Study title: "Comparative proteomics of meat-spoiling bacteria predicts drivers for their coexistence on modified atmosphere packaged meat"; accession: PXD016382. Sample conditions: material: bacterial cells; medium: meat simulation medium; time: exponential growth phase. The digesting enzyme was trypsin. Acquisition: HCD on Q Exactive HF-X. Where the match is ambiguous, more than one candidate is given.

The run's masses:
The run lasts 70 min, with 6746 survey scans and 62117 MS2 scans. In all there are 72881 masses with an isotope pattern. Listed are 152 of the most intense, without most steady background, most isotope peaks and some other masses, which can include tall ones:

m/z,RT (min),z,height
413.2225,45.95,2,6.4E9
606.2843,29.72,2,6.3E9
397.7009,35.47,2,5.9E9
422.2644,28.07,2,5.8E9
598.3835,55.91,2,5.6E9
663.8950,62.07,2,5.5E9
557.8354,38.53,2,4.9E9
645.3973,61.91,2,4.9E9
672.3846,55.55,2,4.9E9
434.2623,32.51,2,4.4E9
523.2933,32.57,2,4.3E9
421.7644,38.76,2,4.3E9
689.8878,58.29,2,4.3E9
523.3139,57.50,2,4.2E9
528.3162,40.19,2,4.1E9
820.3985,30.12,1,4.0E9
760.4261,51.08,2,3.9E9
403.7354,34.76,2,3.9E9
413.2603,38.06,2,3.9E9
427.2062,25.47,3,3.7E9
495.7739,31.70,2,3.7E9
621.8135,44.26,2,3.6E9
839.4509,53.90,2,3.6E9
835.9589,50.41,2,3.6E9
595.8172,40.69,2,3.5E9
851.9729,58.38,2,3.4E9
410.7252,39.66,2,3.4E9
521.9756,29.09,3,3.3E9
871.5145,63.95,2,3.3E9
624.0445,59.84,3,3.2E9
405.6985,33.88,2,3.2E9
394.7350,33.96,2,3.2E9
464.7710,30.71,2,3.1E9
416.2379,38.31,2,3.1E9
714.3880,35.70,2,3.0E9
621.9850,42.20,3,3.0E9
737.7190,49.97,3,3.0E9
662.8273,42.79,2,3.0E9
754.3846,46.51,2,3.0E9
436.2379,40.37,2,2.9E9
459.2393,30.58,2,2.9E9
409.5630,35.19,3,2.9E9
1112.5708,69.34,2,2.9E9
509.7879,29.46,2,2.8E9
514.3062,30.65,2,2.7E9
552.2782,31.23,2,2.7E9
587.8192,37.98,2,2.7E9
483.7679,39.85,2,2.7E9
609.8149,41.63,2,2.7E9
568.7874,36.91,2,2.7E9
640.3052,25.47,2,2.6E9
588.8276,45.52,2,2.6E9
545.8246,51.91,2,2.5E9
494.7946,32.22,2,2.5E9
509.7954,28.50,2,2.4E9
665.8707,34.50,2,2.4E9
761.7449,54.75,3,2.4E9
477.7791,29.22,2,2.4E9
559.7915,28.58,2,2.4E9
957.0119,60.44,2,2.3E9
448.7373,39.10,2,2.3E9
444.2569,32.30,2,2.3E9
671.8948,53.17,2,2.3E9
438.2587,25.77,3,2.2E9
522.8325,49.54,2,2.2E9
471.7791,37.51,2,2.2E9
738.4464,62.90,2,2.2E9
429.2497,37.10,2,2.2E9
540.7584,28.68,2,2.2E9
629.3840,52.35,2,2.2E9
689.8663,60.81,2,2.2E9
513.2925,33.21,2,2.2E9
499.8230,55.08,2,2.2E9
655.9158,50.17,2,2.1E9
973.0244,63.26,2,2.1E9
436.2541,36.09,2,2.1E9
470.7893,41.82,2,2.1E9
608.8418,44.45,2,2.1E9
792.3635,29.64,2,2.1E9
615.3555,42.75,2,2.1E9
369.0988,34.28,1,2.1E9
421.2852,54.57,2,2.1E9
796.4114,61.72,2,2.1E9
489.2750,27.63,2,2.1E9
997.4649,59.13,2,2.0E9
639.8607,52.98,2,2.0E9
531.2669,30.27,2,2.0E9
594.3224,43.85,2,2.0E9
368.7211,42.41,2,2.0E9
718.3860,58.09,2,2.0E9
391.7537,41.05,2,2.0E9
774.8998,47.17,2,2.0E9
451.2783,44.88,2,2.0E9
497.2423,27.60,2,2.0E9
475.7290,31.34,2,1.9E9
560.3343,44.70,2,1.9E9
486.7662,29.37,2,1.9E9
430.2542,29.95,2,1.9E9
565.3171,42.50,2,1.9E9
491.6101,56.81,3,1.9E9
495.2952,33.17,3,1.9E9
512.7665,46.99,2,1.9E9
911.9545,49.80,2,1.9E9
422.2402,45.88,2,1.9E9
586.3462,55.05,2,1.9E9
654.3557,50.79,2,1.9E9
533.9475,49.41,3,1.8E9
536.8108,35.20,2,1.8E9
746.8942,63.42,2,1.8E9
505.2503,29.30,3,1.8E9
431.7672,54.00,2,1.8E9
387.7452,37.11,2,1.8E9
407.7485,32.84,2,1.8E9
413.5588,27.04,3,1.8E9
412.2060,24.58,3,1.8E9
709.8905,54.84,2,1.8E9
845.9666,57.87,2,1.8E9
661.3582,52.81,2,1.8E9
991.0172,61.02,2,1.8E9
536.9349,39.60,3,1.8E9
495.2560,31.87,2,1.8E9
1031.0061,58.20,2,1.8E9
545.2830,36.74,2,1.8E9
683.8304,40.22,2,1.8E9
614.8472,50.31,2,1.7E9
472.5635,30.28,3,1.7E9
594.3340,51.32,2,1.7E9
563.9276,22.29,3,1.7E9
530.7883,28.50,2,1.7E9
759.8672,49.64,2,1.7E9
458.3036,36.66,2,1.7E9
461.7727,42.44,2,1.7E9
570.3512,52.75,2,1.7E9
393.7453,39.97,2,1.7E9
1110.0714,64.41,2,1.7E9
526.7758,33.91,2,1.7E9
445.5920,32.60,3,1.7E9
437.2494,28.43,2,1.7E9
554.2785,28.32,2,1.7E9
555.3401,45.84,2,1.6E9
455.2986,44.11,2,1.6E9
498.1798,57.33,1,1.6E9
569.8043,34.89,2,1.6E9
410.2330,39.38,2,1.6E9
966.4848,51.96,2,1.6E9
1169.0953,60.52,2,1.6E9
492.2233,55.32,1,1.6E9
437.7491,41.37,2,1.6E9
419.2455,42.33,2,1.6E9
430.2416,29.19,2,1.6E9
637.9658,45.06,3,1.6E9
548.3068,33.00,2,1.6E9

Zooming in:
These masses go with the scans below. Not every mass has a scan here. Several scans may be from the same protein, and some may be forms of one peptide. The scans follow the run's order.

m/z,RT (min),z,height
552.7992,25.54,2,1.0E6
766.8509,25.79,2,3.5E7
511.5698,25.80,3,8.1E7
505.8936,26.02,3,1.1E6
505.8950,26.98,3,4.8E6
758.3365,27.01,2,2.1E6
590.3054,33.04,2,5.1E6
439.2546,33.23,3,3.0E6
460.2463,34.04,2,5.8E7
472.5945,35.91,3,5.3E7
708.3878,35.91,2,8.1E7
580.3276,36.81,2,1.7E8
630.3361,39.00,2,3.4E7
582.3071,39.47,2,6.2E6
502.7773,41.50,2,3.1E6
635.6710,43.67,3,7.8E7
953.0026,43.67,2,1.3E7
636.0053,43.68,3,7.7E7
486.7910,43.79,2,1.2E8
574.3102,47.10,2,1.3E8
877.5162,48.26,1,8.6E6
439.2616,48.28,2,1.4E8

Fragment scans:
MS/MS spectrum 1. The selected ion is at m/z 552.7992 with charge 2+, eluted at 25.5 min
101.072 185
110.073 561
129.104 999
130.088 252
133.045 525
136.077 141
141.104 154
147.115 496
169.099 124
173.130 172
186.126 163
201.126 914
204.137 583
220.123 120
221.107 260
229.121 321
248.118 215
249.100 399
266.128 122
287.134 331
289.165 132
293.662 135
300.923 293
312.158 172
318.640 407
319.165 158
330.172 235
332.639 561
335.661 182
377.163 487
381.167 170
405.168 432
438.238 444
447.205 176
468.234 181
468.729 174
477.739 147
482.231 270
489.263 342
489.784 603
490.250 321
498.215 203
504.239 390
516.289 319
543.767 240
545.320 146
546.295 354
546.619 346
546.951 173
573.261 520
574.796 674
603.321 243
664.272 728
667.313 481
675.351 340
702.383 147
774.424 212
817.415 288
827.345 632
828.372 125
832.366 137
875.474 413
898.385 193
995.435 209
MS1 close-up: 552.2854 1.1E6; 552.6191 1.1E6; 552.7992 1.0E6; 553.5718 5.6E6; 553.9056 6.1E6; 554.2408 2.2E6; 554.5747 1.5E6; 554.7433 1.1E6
Ion assignments: 201.126 a2, 438.238 y7^2, 875.474 y7, 546.295 y4, 675.351 y5, 229.121 b2, 330.172 b3, 774.424 y6, 312.158 b3-H2O, 289.165 y2
Putative IDs:
  DITVEKENR isolated at M+1 (98%)
From: DNA-binding response regulator (CKN69_12555, A0A2R8A261)

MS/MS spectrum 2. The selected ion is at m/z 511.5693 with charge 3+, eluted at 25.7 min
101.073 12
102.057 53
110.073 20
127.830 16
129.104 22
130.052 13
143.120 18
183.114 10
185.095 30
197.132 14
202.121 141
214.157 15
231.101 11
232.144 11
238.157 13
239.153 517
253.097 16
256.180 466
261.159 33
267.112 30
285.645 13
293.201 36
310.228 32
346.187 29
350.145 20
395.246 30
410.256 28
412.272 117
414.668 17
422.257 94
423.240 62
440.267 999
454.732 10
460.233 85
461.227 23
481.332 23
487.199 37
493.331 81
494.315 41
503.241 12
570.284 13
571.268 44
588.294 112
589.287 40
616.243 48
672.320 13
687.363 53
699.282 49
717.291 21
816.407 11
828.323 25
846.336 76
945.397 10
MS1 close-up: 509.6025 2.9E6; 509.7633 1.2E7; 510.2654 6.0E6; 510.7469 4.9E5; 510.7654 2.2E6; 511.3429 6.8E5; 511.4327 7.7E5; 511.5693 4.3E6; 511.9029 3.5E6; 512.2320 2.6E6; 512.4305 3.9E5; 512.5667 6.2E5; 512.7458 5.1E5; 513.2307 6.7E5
Ion assignments: 588.294 y5, 460.233 y4, 846.336 b7, 687.363 y6, 102.057 imm. E, 699.282 b6-H2O, 616.243 b5, 571.268 y5-NH3, 487.199 b4, 267.112 b2, 346.187 y3, 828.323 b7-H2O, 717.291 b6, 110.073 imm. H, 350.145 b6-H2O^2, 414.668 b7-H2O^2, 101.073 imm. Q, 816.407 y7, 232.144 y2, 945.397 b8
Putative IDs:
  HEGYETEVQNNGR (99%)
From: DNA-binding response regulator (CKN69_12555, A0A2R8A261)

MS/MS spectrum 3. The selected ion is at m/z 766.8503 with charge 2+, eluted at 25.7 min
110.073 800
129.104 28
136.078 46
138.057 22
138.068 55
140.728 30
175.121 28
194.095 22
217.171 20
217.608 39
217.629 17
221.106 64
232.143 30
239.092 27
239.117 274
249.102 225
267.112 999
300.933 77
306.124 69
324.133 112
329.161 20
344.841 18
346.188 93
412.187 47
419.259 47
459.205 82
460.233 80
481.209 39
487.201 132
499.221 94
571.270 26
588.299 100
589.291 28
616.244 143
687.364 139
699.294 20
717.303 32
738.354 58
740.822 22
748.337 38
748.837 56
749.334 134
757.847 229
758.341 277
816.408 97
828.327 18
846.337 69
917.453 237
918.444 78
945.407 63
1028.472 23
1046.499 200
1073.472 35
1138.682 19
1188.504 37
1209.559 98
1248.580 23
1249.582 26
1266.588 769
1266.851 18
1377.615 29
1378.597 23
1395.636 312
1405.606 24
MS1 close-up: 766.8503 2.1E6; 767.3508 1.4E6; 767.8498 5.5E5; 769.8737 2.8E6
Same neutral mass as scan 2, in a different charge state and at about the same time. Recurring here: that scan's b5, b7, b8, y2, y3, y4, y6 and y7.
Ion assignments: 267.112 b2, 110.073 imm. H, 1266.588 y11, 1395.636 y12, 758.341 parent-NH3^2, 239.117 a2, 917.453 y8, 757.847 parent-H2O^2, 249.102 b2-H2O, 1046.499 y9, 616.244 b5, 687.364 y6, 487.201 b4, 324.133 b3, 1209.559 y10, 816.408 y7, 346.188 y3, 459.205 a4, 460.233 y4, 846.337 b7, 306.124 b3-H2O, 945.407 b8, 136.078 imm. Y, 1073.472 b9, 232.143 y2, 1377.615 y12-H2O, 175.121 y1, 1249.582 y11-H2O iso1, 571.270 y5-NH3, 1248.580 y11-H2O, 1378.597 y12-NH3, 329.161 y3-NH3, 828.327 b7-H2O
Putative IDs:
  HEGYETEVQNNGR (99%)
From: DNA-binding response regulator (CKN69_12555, A0A2R8A261)

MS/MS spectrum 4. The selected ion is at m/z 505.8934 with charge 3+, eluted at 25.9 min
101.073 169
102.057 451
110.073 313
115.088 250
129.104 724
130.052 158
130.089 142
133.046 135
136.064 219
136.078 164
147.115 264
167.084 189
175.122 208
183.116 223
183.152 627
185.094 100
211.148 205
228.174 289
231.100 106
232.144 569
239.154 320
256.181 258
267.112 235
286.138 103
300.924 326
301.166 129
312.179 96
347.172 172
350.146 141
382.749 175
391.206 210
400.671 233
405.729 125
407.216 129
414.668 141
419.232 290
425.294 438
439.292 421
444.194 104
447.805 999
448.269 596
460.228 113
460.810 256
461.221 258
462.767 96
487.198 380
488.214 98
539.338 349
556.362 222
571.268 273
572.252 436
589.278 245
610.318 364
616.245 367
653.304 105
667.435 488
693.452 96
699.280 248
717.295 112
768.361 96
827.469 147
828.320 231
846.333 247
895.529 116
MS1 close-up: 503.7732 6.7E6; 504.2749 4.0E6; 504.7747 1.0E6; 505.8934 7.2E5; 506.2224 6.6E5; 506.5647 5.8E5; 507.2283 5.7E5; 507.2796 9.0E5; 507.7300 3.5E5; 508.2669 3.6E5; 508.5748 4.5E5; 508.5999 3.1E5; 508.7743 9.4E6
Compared with scan 3, this peptide measures about 17.03 Da lighter. The peaks in common include scan 3's b2, b4, b5, b7, y1, y2 and y4.
Ion assignments: 232.144 y2, 102.057 imm. E, 487.198 b4, 616.245 b5, 110.073 imm. H, 571.268 y5, 699.280 b6-H2O, 846.333 b7, 267.112 b2, 828.320 b7-H2O, 175.122 y1, 136.078 imm. Y, 414.668 b7-H2O^2, 350.146 b6-H2O^2, 460.228 y4, 717.295 b6, 653.304 y6-NH3, 286.138 y5^2
Putative IDs:
  HEGYETEVQ(-17.03)NNGR (50%)
  HEGYETEVQNN(-17.03)GR (10%)
  HEGYETEVQN(-17.03)NGR (10%)
Localization is not certain.
From: DNA-binding response regulator (CKN69_12555, A0A2R8A261), if the peptide is right

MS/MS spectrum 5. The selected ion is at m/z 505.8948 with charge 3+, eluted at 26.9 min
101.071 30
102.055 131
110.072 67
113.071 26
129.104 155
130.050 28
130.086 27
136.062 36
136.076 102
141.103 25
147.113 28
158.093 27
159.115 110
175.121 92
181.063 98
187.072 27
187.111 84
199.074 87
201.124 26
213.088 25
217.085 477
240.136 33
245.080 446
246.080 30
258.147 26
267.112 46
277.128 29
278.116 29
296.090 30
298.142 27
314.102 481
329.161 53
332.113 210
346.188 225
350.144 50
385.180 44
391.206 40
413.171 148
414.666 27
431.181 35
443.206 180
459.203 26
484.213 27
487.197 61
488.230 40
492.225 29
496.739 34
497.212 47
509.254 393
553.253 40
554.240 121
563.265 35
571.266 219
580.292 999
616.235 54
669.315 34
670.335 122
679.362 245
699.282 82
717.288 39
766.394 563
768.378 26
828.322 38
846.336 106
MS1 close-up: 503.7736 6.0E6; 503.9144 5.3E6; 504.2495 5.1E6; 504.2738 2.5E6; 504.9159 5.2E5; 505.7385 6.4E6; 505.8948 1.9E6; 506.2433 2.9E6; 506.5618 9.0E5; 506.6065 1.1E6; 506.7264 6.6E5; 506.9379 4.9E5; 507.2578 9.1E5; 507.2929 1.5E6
Against scan 3, the neutral mass is about 17.02 Da lighter. Recurring here: that scan's b2, b4, b5, b7, y1 and y3. Shifted by that mass: scan 3's y4 to 443.206, y6 to 670.335.
Ion assignments: 346.188 y3, 571.266 y5, 443.206 y4, 102.055 imm. E, 670.335 y6, 554.240 y5-NH3, 846.336 b7, 136.076 imm. Y, 175.121 y1, 699.282 b6-H2O, 110.072 imm. H, 487.197 b4, 616.235 b5, 329.161 y3-NH3, 350.144 b6-H2O^2, 267.112 b2, 717.288 b6, 828.322 b7-H2O, 101.071 imm. Q, 414.666 b7-H2O^2, 158.093 y1-NH3, 459.203 a4
Putative IDs:
  HEGYETEVQN(-17.03)NGR (65%)
From: DNA-binding response regulator (CKN69_12555, A0A2R8A261), if the peptide is right

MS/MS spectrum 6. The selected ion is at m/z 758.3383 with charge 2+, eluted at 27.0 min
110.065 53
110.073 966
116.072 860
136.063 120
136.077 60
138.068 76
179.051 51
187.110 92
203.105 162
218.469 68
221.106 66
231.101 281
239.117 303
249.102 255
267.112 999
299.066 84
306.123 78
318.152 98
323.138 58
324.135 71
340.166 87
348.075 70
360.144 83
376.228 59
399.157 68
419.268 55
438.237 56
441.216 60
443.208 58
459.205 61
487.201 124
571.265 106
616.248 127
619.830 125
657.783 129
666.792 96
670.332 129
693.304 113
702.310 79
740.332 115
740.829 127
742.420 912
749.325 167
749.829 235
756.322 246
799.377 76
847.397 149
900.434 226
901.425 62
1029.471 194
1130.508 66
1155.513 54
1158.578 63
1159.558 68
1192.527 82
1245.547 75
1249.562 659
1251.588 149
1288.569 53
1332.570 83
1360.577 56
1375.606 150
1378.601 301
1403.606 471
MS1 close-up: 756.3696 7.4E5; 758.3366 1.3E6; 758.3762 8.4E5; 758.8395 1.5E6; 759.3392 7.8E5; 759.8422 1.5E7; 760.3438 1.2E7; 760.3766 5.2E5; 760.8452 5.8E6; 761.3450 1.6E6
Ion assignments: 267.112 b2, 110.073 imm. H, 1249.562 y11, 239.117 a2, 1378.601 y12, 231.101 internal ET, 249.102 b2-H2O, 749.829 parent-NH3^2, 900.434 y8, 1029.471 y9, 749.325 parent-H2O^2, 203.105 internal ET-CO, 670.332 y6, 616.248 b5, 487.201 b4, 571.265 y5, 360.144 internal ETE, 1192.527 y10, 306.123 b3-H2O, 799.377 y7, 324.135 b3, 459.205 a4, 136.077 imm. Y, 443.208 y4, 1360.577 y12-H2O
Putative IDs:
  HEGYETEVQN(-17.03)NGR (35%)
  HEGYETEVQNN(-17.03)GR (35%)
  HEGYETEVQ(-17.03)NNGR (5%)
Localization is not certain.
From: DNA-binding response regulator (CKN69_12555, A0A2R8A261), if the peptide is right

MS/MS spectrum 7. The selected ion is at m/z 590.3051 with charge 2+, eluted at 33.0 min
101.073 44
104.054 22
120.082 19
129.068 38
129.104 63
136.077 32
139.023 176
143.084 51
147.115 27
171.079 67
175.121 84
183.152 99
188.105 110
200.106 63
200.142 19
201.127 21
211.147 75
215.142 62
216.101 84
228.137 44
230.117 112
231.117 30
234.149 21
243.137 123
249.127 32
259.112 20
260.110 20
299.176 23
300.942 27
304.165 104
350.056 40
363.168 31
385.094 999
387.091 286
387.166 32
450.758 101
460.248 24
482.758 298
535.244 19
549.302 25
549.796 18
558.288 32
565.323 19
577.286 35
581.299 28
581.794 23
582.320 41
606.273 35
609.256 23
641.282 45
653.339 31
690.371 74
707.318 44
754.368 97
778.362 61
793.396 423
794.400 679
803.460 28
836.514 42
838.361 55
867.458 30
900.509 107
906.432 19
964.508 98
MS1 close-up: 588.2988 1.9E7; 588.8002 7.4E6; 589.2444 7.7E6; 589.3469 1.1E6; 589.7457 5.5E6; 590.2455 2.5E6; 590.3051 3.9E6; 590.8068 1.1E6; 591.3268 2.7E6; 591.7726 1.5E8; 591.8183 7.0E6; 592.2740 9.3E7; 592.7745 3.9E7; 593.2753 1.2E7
Ion assignments: 482.758 y8^2, 188.105 a2, 900.509 y8-CH4SO, 450.758 y8-CH4SO^2, 964.508 y8, 754.368 y6, 175.121 y1, 216.101 b2, 690.371 y6-CH4SO, 641.282 y5, 577.286 y5-CH4SO, 867.458 y7, 581.299 parent-H2O^2, 803.460 y7-CH4SO, 581.794 parent-NH3^2, 104.054 imm. M
Putative IDs:
  NTPIIM(+15.99)M(+15.99)TAR (99%)
From: DNA-binding response regulator (CKN69_12555, A0A2R8A261)

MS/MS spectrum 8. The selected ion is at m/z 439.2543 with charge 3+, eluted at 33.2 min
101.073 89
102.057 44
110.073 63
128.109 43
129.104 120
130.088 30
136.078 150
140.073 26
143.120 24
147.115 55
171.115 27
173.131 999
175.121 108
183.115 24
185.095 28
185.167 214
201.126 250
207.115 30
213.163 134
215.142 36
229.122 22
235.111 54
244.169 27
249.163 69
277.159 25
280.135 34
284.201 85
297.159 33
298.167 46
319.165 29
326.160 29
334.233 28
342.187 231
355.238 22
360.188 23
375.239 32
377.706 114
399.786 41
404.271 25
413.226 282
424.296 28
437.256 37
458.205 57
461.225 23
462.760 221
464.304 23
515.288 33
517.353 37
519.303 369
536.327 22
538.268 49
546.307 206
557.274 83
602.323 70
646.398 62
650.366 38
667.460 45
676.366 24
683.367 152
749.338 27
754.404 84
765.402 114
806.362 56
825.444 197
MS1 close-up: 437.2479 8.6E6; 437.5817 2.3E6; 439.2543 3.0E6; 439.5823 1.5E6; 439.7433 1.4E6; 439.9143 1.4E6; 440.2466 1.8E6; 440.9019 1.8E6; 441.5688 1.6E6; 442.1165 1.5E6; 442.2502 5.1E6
Ion assignments: 175.121 y1, 557.274 b5, 646.398 y5, 458.205 b4, 102.057 imm. E, 517.353 y4, 404.271 y3
Putative IDs:
  RGDEVIELTKR (90%)
From: DNA-binding response regulator (CKN69_12555, A0A2R8A261)

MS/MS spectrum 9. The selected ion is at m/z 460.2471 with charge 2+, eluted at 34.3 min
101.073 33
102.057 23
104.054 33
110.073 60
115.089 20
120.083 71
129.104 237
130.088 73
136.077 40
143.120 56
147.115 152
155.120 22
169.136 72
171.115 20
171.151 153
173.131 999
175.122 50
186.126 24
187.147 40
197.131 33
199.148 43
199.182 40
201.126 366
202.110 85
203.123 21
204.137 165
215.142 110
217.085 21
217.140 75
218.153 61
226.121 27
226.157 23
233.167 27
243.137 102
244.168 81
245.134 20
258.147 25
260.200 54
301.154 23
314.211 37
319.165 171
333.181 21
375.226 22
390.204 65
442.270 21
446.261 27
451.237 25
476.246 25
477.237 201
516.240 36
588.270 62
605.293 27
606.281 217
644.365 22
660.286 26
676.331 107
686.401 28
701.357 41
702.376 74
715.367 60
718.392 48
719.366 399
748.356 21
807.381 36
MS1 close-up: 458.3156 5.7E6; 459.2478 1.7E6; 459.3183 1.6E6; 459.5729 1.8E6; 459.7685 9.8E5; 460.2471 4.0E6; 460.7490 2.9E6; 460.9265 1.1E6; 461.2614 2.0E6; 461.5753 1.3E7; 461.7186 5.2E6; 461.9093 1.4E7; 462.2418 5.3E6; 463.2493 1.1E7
Ion assignments: 173.131 a2, 719.366 y7, 201.126 b2, 129.104 y1-H2O, 147.115 y1, 130.088 y1-NH3, 143.120 internal IG-CO, 260.200 y2, 701.357 y7-H2O, 660.286 b7, 451.237 parent-H2O^2, 258.147 b3, 102.057 imm. E, 375.226 y3, 171.115 internal IG
Putative IDs:
  SIGSAEDLK (65%)
From: Permease prefix domain 1-containing protein (RAK27_10015, A0AAW9K6X4), if the peptide is right

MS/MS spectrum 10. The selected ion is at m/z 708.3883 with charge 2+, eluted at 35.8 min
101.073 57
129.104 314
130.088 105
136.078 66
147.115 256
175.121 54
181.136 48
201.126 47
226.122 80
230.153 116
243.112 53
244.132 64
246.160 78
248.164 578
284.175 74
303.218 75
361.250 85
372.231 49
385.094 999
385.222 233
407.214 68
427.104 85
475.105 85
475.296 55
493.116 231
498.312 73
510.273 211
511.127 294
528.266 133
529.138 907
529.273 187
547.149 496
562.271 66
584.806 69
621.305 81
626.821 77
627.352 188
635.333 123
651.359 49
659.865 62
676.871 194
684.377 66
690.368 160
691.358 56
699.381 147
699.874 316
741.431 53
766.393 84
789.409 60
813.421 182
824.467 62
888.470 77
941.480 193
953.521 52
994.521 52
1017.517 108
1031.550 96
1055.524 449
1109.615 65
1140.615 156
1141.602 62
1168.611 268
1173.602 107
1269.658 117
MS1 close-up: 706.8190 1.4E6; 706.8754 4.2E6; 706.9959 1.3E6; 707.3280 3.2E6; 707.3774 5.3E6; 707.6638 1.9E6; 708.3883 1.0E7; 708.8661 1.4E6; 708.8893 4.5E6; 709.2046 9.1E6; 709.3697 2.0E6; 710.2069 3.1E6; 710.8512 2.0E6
Ion assignments: 248.164 y2, 1055.524 b9, 699.874 parent-NH3^2, 129.104 y1-H2O, 1168.611 b10, 147.115 y1, 385.222 b3, 941.480 b8, 627.352 b5, 813.421 b7, 1140.615 a10, 699.381 parent-H2O^2, 528.266 b9^2, 635.333 b11^2, 1269.658 b11, 230.153 y2-H2O, 130.088 y1-NH3, 1031.550 y9, 361.250 y3, 626.821 b11-NH3^2, 498.312 b4, 584.806 b10^2, 407.214 b7^2, 684.377 b6, 101.073 imm. Q, 475.296 y4
Putative IDs:
  RIDIEGEQNITK (99%)
From: DNA-binding response regulator (CKN69_12555, A0A2R8A261)

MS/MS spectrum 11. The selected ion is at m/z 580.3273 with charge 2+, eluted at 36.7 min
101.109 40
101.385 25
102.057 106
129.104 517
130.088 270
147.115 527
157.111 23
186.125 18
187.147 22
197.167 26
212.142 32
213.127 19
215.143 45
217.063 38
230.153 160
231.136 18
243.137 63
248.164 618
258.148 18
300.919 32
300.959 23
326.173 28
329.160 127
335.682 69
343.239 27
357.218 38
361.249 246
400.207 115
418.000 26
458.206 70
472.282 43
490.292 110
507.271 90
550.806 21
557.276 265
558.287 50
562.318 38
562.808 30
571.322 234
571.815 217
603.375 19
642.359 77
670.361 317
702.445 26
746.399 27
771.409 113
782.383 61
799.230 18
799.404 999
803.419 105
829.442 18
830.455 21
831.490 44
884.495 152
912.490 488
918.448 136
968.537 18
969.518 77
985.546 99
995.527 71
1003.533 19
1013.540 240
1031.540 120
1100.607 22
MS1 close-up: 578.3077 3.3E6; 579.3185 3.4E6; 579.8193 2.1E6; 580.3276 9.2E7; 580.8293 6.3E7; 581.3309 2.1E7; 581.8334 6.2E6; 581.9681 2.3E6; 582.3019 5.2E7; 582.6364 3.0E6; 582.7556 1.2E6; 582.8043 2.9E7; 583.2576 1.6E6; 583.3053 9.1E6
Compared with scan 8, the neutral mass is about 156.10 Da lighter. The peaks in common include that scan's b4 and b5. Shifted by that mass: that scan's y3 to 248.164 (y2 here), y4 to 361.249 (y3 here), y5 to 490.292 (y4 here).
Ion assignments: 799.404 b7, 248.164 y2, 147.115 y1, 129.104 y1-H2O, 912.490 b8, 670.361 b6, 130.088 y1-NH3, 557.276 b5, 361.249 y3, 1013.540 b9, 571.322 parent-H2O^2, 571.815 parent-NH3^2, 230.153 y2-H2O, 884.495 a8, 329.160 b3, 400.207 b7^2, 771.409 a7, 490.292 y4, 102.057 imm. E, 985.546 y9-H2O, 507.271 b9^2, 995.527 b9-H2O, 458.206 b4, 335.682 b6^2, 243.137 internal IE, 782.383 b7-NH3, 215.143 internal LT, 831.490 y7, 472.282 y4-H2O, 101.109 imm. K, 343.239 y3-H2O, 702.445 y6, 187.147 internal LT-CO, 1003.533 y9, 603.375 y5, 231.136 y2-NH3
Putative IDs:
  RGDEVIELTK (99%)
From: DNA-binding response regulator (CKN69_12555, A0A2R8A261)

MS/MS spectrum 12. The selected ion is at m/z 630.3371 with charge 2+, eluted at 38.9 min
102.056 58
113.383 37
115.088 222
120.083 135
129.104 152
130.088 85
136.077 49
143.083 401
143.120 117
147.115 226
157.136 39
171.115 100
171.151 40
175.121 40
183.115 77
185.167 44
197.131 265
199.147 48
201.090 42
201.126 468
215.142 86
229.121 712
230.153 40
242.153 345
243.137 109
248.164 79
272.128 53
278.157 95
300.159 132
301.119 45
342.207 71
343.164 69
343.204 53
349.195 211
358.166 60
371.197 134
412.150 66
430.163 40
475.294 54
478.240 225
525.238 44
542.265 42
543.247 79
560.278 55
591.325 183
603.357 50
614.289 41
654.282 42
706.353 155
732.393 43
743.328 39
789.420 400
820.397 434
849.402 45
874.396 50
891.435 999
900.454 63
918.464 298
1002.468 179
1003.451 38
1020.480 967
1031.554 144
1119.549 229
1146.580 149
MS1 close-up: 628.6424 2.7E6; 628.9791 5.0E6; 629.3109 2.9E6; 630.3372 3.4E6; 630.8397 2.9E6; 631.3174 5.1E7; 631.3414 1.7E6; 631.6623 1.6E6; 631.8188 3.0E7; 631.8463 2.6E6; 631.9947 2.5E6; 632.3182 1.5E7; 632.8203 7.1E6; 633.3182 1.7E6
Compared with scan 10, the neutral mass is about 156.10 Da lighter. Recurring here: that scan's y1, y2, y4 and y9. Moved by the same mass: scan 10's b3 to 229.121 (b2 here), b4 to 342.207 (b3 here).
Ion assignments: 229.121 b2, 201.126 a2, 789.420 y7, 918.464 y8, 147.115 y1, 129.104 y1-H2O, 1146.580 y10, 1031.554 y9, 300.159 internal IEG, 130.088 y1-NH3, 248.164 y2, 342.207 b3, 900.454 y8-H2O, 358.166 internal DIE, 102.056 imm. E, 475.294 y4, 603.357 y5, 732.393 y6, 230.153 y2-H2O
Putative IDs:
  IDIEGEQNITK (99%)
From: DNA-binding response regulator (CKN69_12555, A0A2R8A261)
Looks chimeric with: AAVEANDIEAMK/2 at m/z 631.32, with 143.083 b2, 242.153 b3, 278.157 y2, 349.195 y3, 371.197 b4, 478.240 y4, 591.325 y5, 706.353 y6, 820.397 y7, 891.435 y8, 1020.480 y9, 1119.549 y10

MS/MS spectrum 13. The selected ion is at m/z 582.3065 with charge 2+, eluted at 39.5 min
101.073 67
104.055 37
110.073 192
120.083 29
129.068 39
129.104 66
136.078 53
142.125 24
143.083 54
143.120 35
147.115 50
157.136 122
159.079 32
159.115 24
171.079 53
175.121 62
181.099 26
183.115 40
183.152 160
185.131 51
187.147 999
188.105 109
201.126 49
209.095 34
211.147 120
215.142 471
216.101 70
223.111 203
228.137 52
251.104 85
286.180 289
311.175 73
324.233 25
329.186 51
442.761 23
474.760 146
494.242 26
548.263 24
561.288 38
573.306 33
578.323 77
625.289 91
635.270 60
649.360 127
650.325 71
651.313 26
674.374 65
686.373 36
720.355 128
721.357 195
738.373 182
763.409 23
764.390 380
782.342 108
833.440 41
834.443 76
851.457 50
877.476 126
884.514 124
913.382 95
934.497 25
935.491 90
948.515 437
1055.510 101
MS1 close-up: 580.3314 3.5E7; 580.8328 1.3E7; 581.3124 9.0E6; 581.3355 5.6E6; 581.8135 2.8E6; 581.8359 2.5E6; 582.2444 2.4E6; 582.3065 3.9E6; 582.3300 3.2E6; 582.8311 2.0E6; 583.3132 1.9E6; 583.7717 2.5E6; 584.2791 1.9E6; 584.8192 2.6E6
Relative to scan 7, this peptide measures about 16.00 Da lighter. The peaks in common include that scan's b2 and y1. Shifted by that mass, divided by the ion's charge: scan 7's y5 to 625.289, y6 to 738.373, y7 to 851.457, y8 to 948.515, y8^2 to 474.760.
Ion assignments: 948.515 y8, 738.373 y6, 474.760 y8^2, 884.514 y8-CH4SO, 188.105 a2, 625.289 y5, 216.101 b2, 674.374 y6-CH4SO, 175.121 y1, 851.457 y7, 561.288 y5-CH4SO, 104.055 imm. M, 573.306 parent-H2O^2, 494.242 y4, 324.233 internal PII, 442.761 y8-CH4SO^2
Putative IDs:
  NTPIIMM(+15.99)TAR (80%)
  NTPIIM(+15.99)MTAR (20%)
Localization is not certain.
From: DNA-binding response regulator (CKN69_12555, A0A2R8A261)
Looks chimeric with: TIAINAGSSSLK/2 at m/z 581.34, with 147.115 y1, 215.142 b2, 286.180 b3, 578.323 y6, 649.360 y7, 763.409 y8

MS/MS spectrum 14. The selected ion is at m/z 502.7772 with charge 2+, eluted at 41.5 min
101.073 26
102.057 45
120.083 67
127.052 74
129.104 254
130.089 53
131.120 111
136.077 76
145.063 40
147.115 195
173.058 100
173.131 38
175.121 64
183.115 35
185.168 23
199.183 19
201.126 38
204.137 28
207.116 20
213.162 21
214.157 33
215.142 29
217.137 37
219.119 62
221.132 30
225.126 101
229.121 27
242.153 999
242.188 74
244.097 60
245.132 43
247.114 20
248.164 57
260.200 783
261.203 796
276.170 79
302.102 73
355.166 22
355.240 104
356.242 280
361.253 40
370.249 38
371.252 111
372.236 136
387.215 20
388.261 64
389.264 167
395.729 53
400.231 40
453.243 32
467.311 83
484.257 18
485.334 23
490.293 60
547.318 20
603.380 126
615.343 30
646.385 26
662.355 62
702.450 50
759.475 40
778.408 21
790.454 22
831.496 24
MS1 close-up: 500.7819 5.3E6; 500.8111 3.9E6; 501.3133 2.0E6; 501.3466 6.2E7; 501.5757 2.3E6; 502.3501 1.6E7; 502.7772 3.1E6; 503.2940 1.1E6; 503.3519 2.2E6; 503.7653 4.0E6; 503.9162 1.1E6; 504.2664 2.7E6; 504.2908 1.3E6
Ion assignments: 129.104 y1-H2O, 147.115 y1, 603.380 y5, 173.058 b2, 302.102 b3, 490.293 y4, 248.164 y2, 130.089 y1-NH3, 702.450 y6, 102.057 imm. E, 361.253 y3, 145.063 a2, 831.496 y7
Putative IDs:
  GDEVIELTK isolated at M+1 (90%)
From: DNA-binding response regulator (CKN69_12555, A0A2R8A261)

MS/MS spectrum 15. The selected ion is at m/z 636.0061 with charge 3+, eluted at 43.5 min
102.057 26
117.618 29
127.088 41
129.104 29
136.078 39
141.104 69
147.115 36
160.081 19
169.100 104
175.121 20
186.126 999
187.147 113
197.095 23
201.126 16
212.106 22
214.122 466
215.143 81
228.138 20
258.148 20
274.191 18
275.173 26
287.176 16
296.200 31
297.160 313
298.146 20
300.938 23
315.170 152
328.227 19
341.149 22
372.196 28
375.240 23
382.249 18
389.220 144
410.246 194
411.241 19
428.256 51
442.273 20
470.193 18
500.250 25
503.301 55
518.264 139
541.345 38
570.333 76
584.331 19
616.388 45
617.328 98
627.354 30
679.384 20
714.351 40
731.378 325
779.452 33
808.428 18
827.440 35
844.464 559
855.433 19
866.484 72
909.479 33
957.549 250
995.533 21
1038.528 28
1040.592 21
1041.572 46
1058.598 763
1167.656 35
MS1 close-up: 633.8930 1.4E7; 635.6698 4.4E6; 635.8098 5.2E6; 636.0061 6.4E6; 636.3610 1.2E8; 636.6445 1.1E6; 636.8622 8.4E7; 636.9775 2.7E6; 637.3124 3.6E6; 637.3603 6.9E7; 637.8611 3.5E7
Ion assignments: 570.333 b5, 866.484 y7, 503.301 y4, 616.388 y5, 136.078 imm. Y, 779.452 y6, 102.057 imm. E, 375.240 y3, 995.533 y8, 175.121 y1, 274.191 y2
Putative IDs:
  NKIDVPNEESYIQTVR isolated at M+1 (90%)
From: DNA-binding response regulator (CKN69_12555, A0A2R8A261)

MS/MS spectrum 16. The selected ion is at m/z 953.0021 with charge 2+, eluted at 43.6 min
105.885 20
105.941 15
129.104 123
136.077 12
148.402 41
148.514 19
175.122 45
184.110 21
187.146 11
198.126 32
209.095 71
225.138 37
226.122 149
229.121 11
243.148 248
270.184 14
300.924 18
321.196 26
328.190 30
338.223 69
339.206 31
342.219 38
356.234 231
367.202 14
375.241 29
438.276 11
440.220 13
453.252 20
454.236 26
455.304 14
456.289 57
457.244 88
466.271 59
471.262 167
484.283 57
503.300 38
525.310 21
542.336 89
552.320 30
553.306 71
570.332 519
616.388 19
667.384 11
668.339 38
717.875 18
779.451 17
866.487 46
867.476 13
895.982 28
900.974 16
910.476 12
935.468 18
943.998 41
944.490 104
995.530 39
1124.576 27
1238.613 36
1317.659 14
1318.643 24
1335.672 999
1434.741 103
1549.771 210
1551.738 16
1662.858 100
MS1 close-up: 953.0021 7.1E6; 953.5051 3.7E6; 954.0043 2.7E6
Ion assignments: 1335.672 y11, 570.332 b5, 243.148 b2, 356.234 b3, 1549.771 y13, 471.262 b4, 226.122 b2-NH3, 944.490 parent-NH3^2, 1434.741 y12, 1662.858 y14, 542.336 a5, 553.306 b5-NH3, 338.223 b3-H2O, 456.289 internal KIDV, 866.487 y7, 175.122 y1, 943.998 parent-H2O^2, 995.530 y8, 503.300 y4, 668.339 y11^2, 225.138 b2-H2O, 1238.613 y10, 339.206 b3-NH3, 552.320 b5-H2O, 328.190 internal IDV, 375.241 y3, 895.982 y15^2, 1124.576 y9, 454.236 b4-NH3, 1318.643 y11-NH3, 453.252 b4-H2O, 616.388 y5, 717.875 y12^2, 779.451 y6, 1317.659 y11-H2O, 440.220 internal VPNE, 910.476 b8, 136.077 imm. Y, 667.384 b6, 229.121 internal ID
Putative IDs:
  NKIDVPNEESYIQTVR (99%)
From: DNA-binding response regulator (CKN69_12555, A0A2R8A261)

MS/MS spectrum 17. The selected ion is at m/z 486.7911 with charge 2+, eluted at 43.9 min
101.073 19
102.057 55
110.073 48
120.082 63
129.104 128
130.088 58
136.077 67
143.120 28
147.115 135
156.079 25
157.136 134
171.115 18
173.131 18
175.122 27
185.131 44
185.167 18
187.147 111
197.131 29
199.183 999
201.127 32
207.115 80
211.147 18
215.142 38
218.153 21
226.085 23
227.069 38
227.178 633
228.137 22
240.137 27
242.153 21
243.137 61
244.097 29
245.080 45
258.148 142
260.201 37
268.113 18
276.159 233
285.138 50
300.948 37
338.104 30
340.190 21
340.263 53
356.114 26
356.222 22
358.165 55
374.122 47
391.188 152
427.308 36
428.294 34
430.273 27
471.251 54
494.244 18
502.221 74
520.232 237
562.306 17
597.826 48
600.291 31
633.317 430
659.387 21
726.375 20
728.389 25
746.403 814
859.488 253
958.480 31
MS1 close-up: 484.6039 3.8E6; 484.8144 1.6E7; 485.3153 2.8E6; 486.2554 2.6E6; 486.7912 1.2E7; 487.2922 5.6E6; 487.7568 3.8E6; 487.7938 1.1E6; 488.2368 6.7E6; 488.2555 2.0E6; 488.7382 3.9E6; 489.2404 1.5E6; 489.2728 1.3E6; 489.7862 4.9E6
Ion assignments: 199.183 a2, 746.403 y6, 227.178 b2, 633.317 y5, 859.488 y7, 520.232 y4, 276.159 y2, 391.188 y3, 258.148 y2-H2O, 147.115 y1, 129.104 y1-H2O, 502.221 y4-H2O, 243.137 internal IE, 130.088 y1-NH3, 358.165 internal IED, 102.057 imm. E, 471.251 internal IIED, 340.263 b3, 374.122 internal EDE, 245.080 internal ED, 227.069 internal ED-H2O, 215.142 internal IE-CO, 356.114 internal EDE-H2O, 728.389 y6-H2O, 356.222 internal IIE
Putative IDs:
  ILIIEDEK (99%)
From: DNA-binding response regulator (CKN69_12555, A0A2R8A261)

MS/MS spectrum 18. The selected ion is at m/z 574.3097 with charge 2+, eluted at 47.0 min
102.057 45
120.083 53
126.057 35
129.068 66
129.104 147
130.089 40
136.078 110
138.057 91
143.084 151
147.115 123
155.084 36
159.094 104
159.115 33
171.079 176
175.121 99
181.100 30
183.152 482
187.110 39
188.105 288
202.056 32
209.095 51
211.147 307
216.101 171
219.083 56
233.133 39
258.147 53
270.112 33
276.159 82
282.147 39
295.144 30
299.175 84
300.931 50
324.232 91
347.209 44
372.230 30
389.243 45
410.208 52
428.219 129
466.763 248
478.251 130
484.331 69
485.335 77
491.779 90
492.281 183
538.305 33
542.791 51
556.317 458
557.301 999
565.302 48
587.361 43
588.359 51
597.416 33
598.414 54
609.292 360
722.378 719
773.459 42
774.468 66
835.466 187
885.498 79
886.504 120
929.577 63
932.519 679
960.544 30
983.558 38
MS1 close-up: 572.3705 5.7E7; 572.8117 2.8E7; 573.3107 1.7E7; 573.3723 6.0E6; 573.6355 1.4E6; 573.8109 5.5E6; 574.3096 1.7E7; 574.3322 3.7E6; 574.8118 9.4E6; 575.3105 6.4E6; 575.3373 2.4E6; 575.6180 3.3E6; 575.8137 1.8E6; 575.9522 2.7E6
Relative to scan 7, the neutral mass is about 31.99 Da lighter. The peaks in common include that scan's b2 and y1. Shifted by that mass, divided by the ion's charge: that scan's y5 to 609.292, y6 to 722.378, y7 to 835.466, y8 to 932.519, y8^2 to 466.763.
Ion assignments: 722.378 y6, 932.519 y8, 609.292 y5, 188.105 a2, 466.763 y8^2, 835.466 y7, 216.101 b2, 478.251 y4, 175.121 y1, 324.232 internal PII, 565.302 parent-H2O^2, 347.209 y3, 295.144 b3-H2O
Putative IDs:
  NTPIIMMTAR (99%)
From: DNA-binding response regulator (CKN69_12555, A0A2R8A261)

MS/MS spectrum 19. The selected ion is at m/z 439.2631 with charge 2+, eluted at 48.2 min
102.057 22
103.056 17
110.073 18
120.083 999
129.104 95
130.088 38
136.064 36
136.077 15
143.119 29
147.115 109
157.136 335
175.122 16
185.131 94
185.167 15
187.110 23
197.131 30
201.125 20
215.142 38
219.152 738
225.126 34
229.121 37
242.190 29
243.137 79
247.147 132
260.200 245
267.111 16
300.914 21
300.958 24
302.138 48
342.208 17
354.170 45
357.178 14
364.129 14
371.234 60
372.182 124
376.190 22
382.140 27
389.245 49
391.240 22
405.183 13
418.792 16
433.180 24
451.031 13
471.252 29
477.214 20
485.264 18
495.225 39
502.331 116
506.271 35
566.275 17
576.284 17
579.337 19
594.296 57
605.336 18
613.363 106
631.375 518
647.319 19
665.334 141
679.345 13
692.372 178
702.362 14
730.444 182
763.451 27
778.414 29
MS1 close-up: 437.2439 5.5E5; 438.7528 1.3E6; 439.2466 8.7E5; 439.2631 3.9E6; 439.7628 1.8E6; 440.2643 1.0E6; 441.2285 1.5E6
Ion assignments: 120.083 imm. F, 219.152 a2, 631.375 y5, 260.200 y2, 730.444 y6, 247.147 b2, 372.182 internal ELE, 502.331 y4, 147.115 y1, 613.363 y5-H2O, 129.104 y1-H2O, 243.137 internal EL, 371.234 y3-H2O, 389.245 y3, 354.170 internal ELE-H2O, 130.088 y1-NH3, 215.142 internal EL-CO, 229.121 internal VE, 225.126 internal EL-H2O, 471.252 internal VELE, 242.190 y2-H2O, 376.190 b3, 102.057 imm. E, 201.125 internal VE-CO, 485.264 internal ELEL, 342.208 internal VEL
Putative IDs:
  FVELELK (99%)
From: DNA-binding response regulator (CKN69_12555, A0A2R8A261)

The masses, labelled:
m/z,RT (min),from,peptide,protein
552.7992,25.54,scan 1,DITVEKENR isolated at M+1,DNA-binding response regulator (A0A2R8A261)
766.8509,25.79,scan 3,HEGYETEVQNNGR,DNA-binding response regulator (A0A2R8A261)
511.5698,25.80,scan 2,HEGYETEVQNNGR,DNA-binding response regulator (A0A2R8A261)
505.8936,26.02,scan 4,HEGYETEVQ(-17.03)NNGR (uncertain),"DNA-binding response regulator (A0A2R8A261), if the peptide is right"
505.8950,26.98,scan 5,HEGYETEVQN(-17.03)NGR (uncertain),"DNA-binding response regulator (A0A2R8A261), if the peptide is right"
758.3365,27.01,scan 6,HEGYETEVQN(-17.03)NGR (only a guess),"DNA-binding response regulator (A0A2R8A261), if the peptide is right"
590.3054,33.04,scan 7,NTPIIM(+15.99)M(+15.99)TAR,DNA-binding response regulator (A0A2R8A261)
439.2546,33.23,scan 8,RGDEVIELTKR,DNA-binding response regulator (A0A2R8A261)
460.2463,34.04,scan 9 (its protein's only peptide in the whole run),SIGSAEDLK (uncertain),"Permease prefix domain 1-containing protein (A0AAW9K6X4), if the peptide is right (rests on one peptide)"
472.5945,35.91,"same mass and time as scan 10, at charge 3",RIDIEGEQNITK,DNA-binding response regulator (A0A2R8A261)
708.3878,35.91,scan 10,RIDIEGEQNITK,DNA-binding response regulator (A0A2R8A261)
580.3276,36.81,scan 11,RGDEVIELTK,DNA-binding response regulator (A0A2R8A261)
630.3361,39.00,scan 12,IDIEGEQNITK,DNA-binding response regulator (A0A2R8A261)
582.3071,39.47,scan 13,NTPIIMM(+15.99)TAR (site uncertain),DNA-binding response regulator (A0A2R8A261)
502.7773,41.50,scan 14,GDEVIELTK isolated at M+1,DNA-binding response regulator (A0A2R8A261)
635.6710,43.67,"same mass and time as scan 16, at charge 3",NKIDVPNEESYIQTVR,DNA-binding response regulator (A0A2R8A261)
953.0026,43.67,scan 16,NKIDVPNEESYIQTVR,DNA-binding response regulator (A0A2R8A261)
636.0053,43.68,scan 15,NKIDVPNEESYIQTVR isolated at M+1,DNA-binding response regulator (A0A2R8A261)
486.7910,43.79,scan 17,ILIIEDEK,DNA-binding response regulator (A0A2R8A261)
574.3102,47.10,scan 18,NTPIIMMTAR,DNA-binding response regulator (A0A2R8A261)
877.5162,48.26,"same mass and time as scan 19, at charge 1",FVELELK,DNA-binding response regulator (A0A2R8A261)
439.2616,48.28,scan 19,FVELELK,DNA-binding response regulator (A0A2R8A261)

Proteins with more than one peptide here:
- Scans 1, 2, 3, 7, 8, 10, 11, 12, 13, 14, 15, 16, 17, 18 and 19: 11 peptides of DNA-binding response regulator (CKN69_12555, A0A2R8A261). These scans cover residues 4-11, 16-35, 72-81, 118-129, 137-145, 149-159 and 205-220 of its 228 residues. Scans 4, 5 and 6 may belong here too.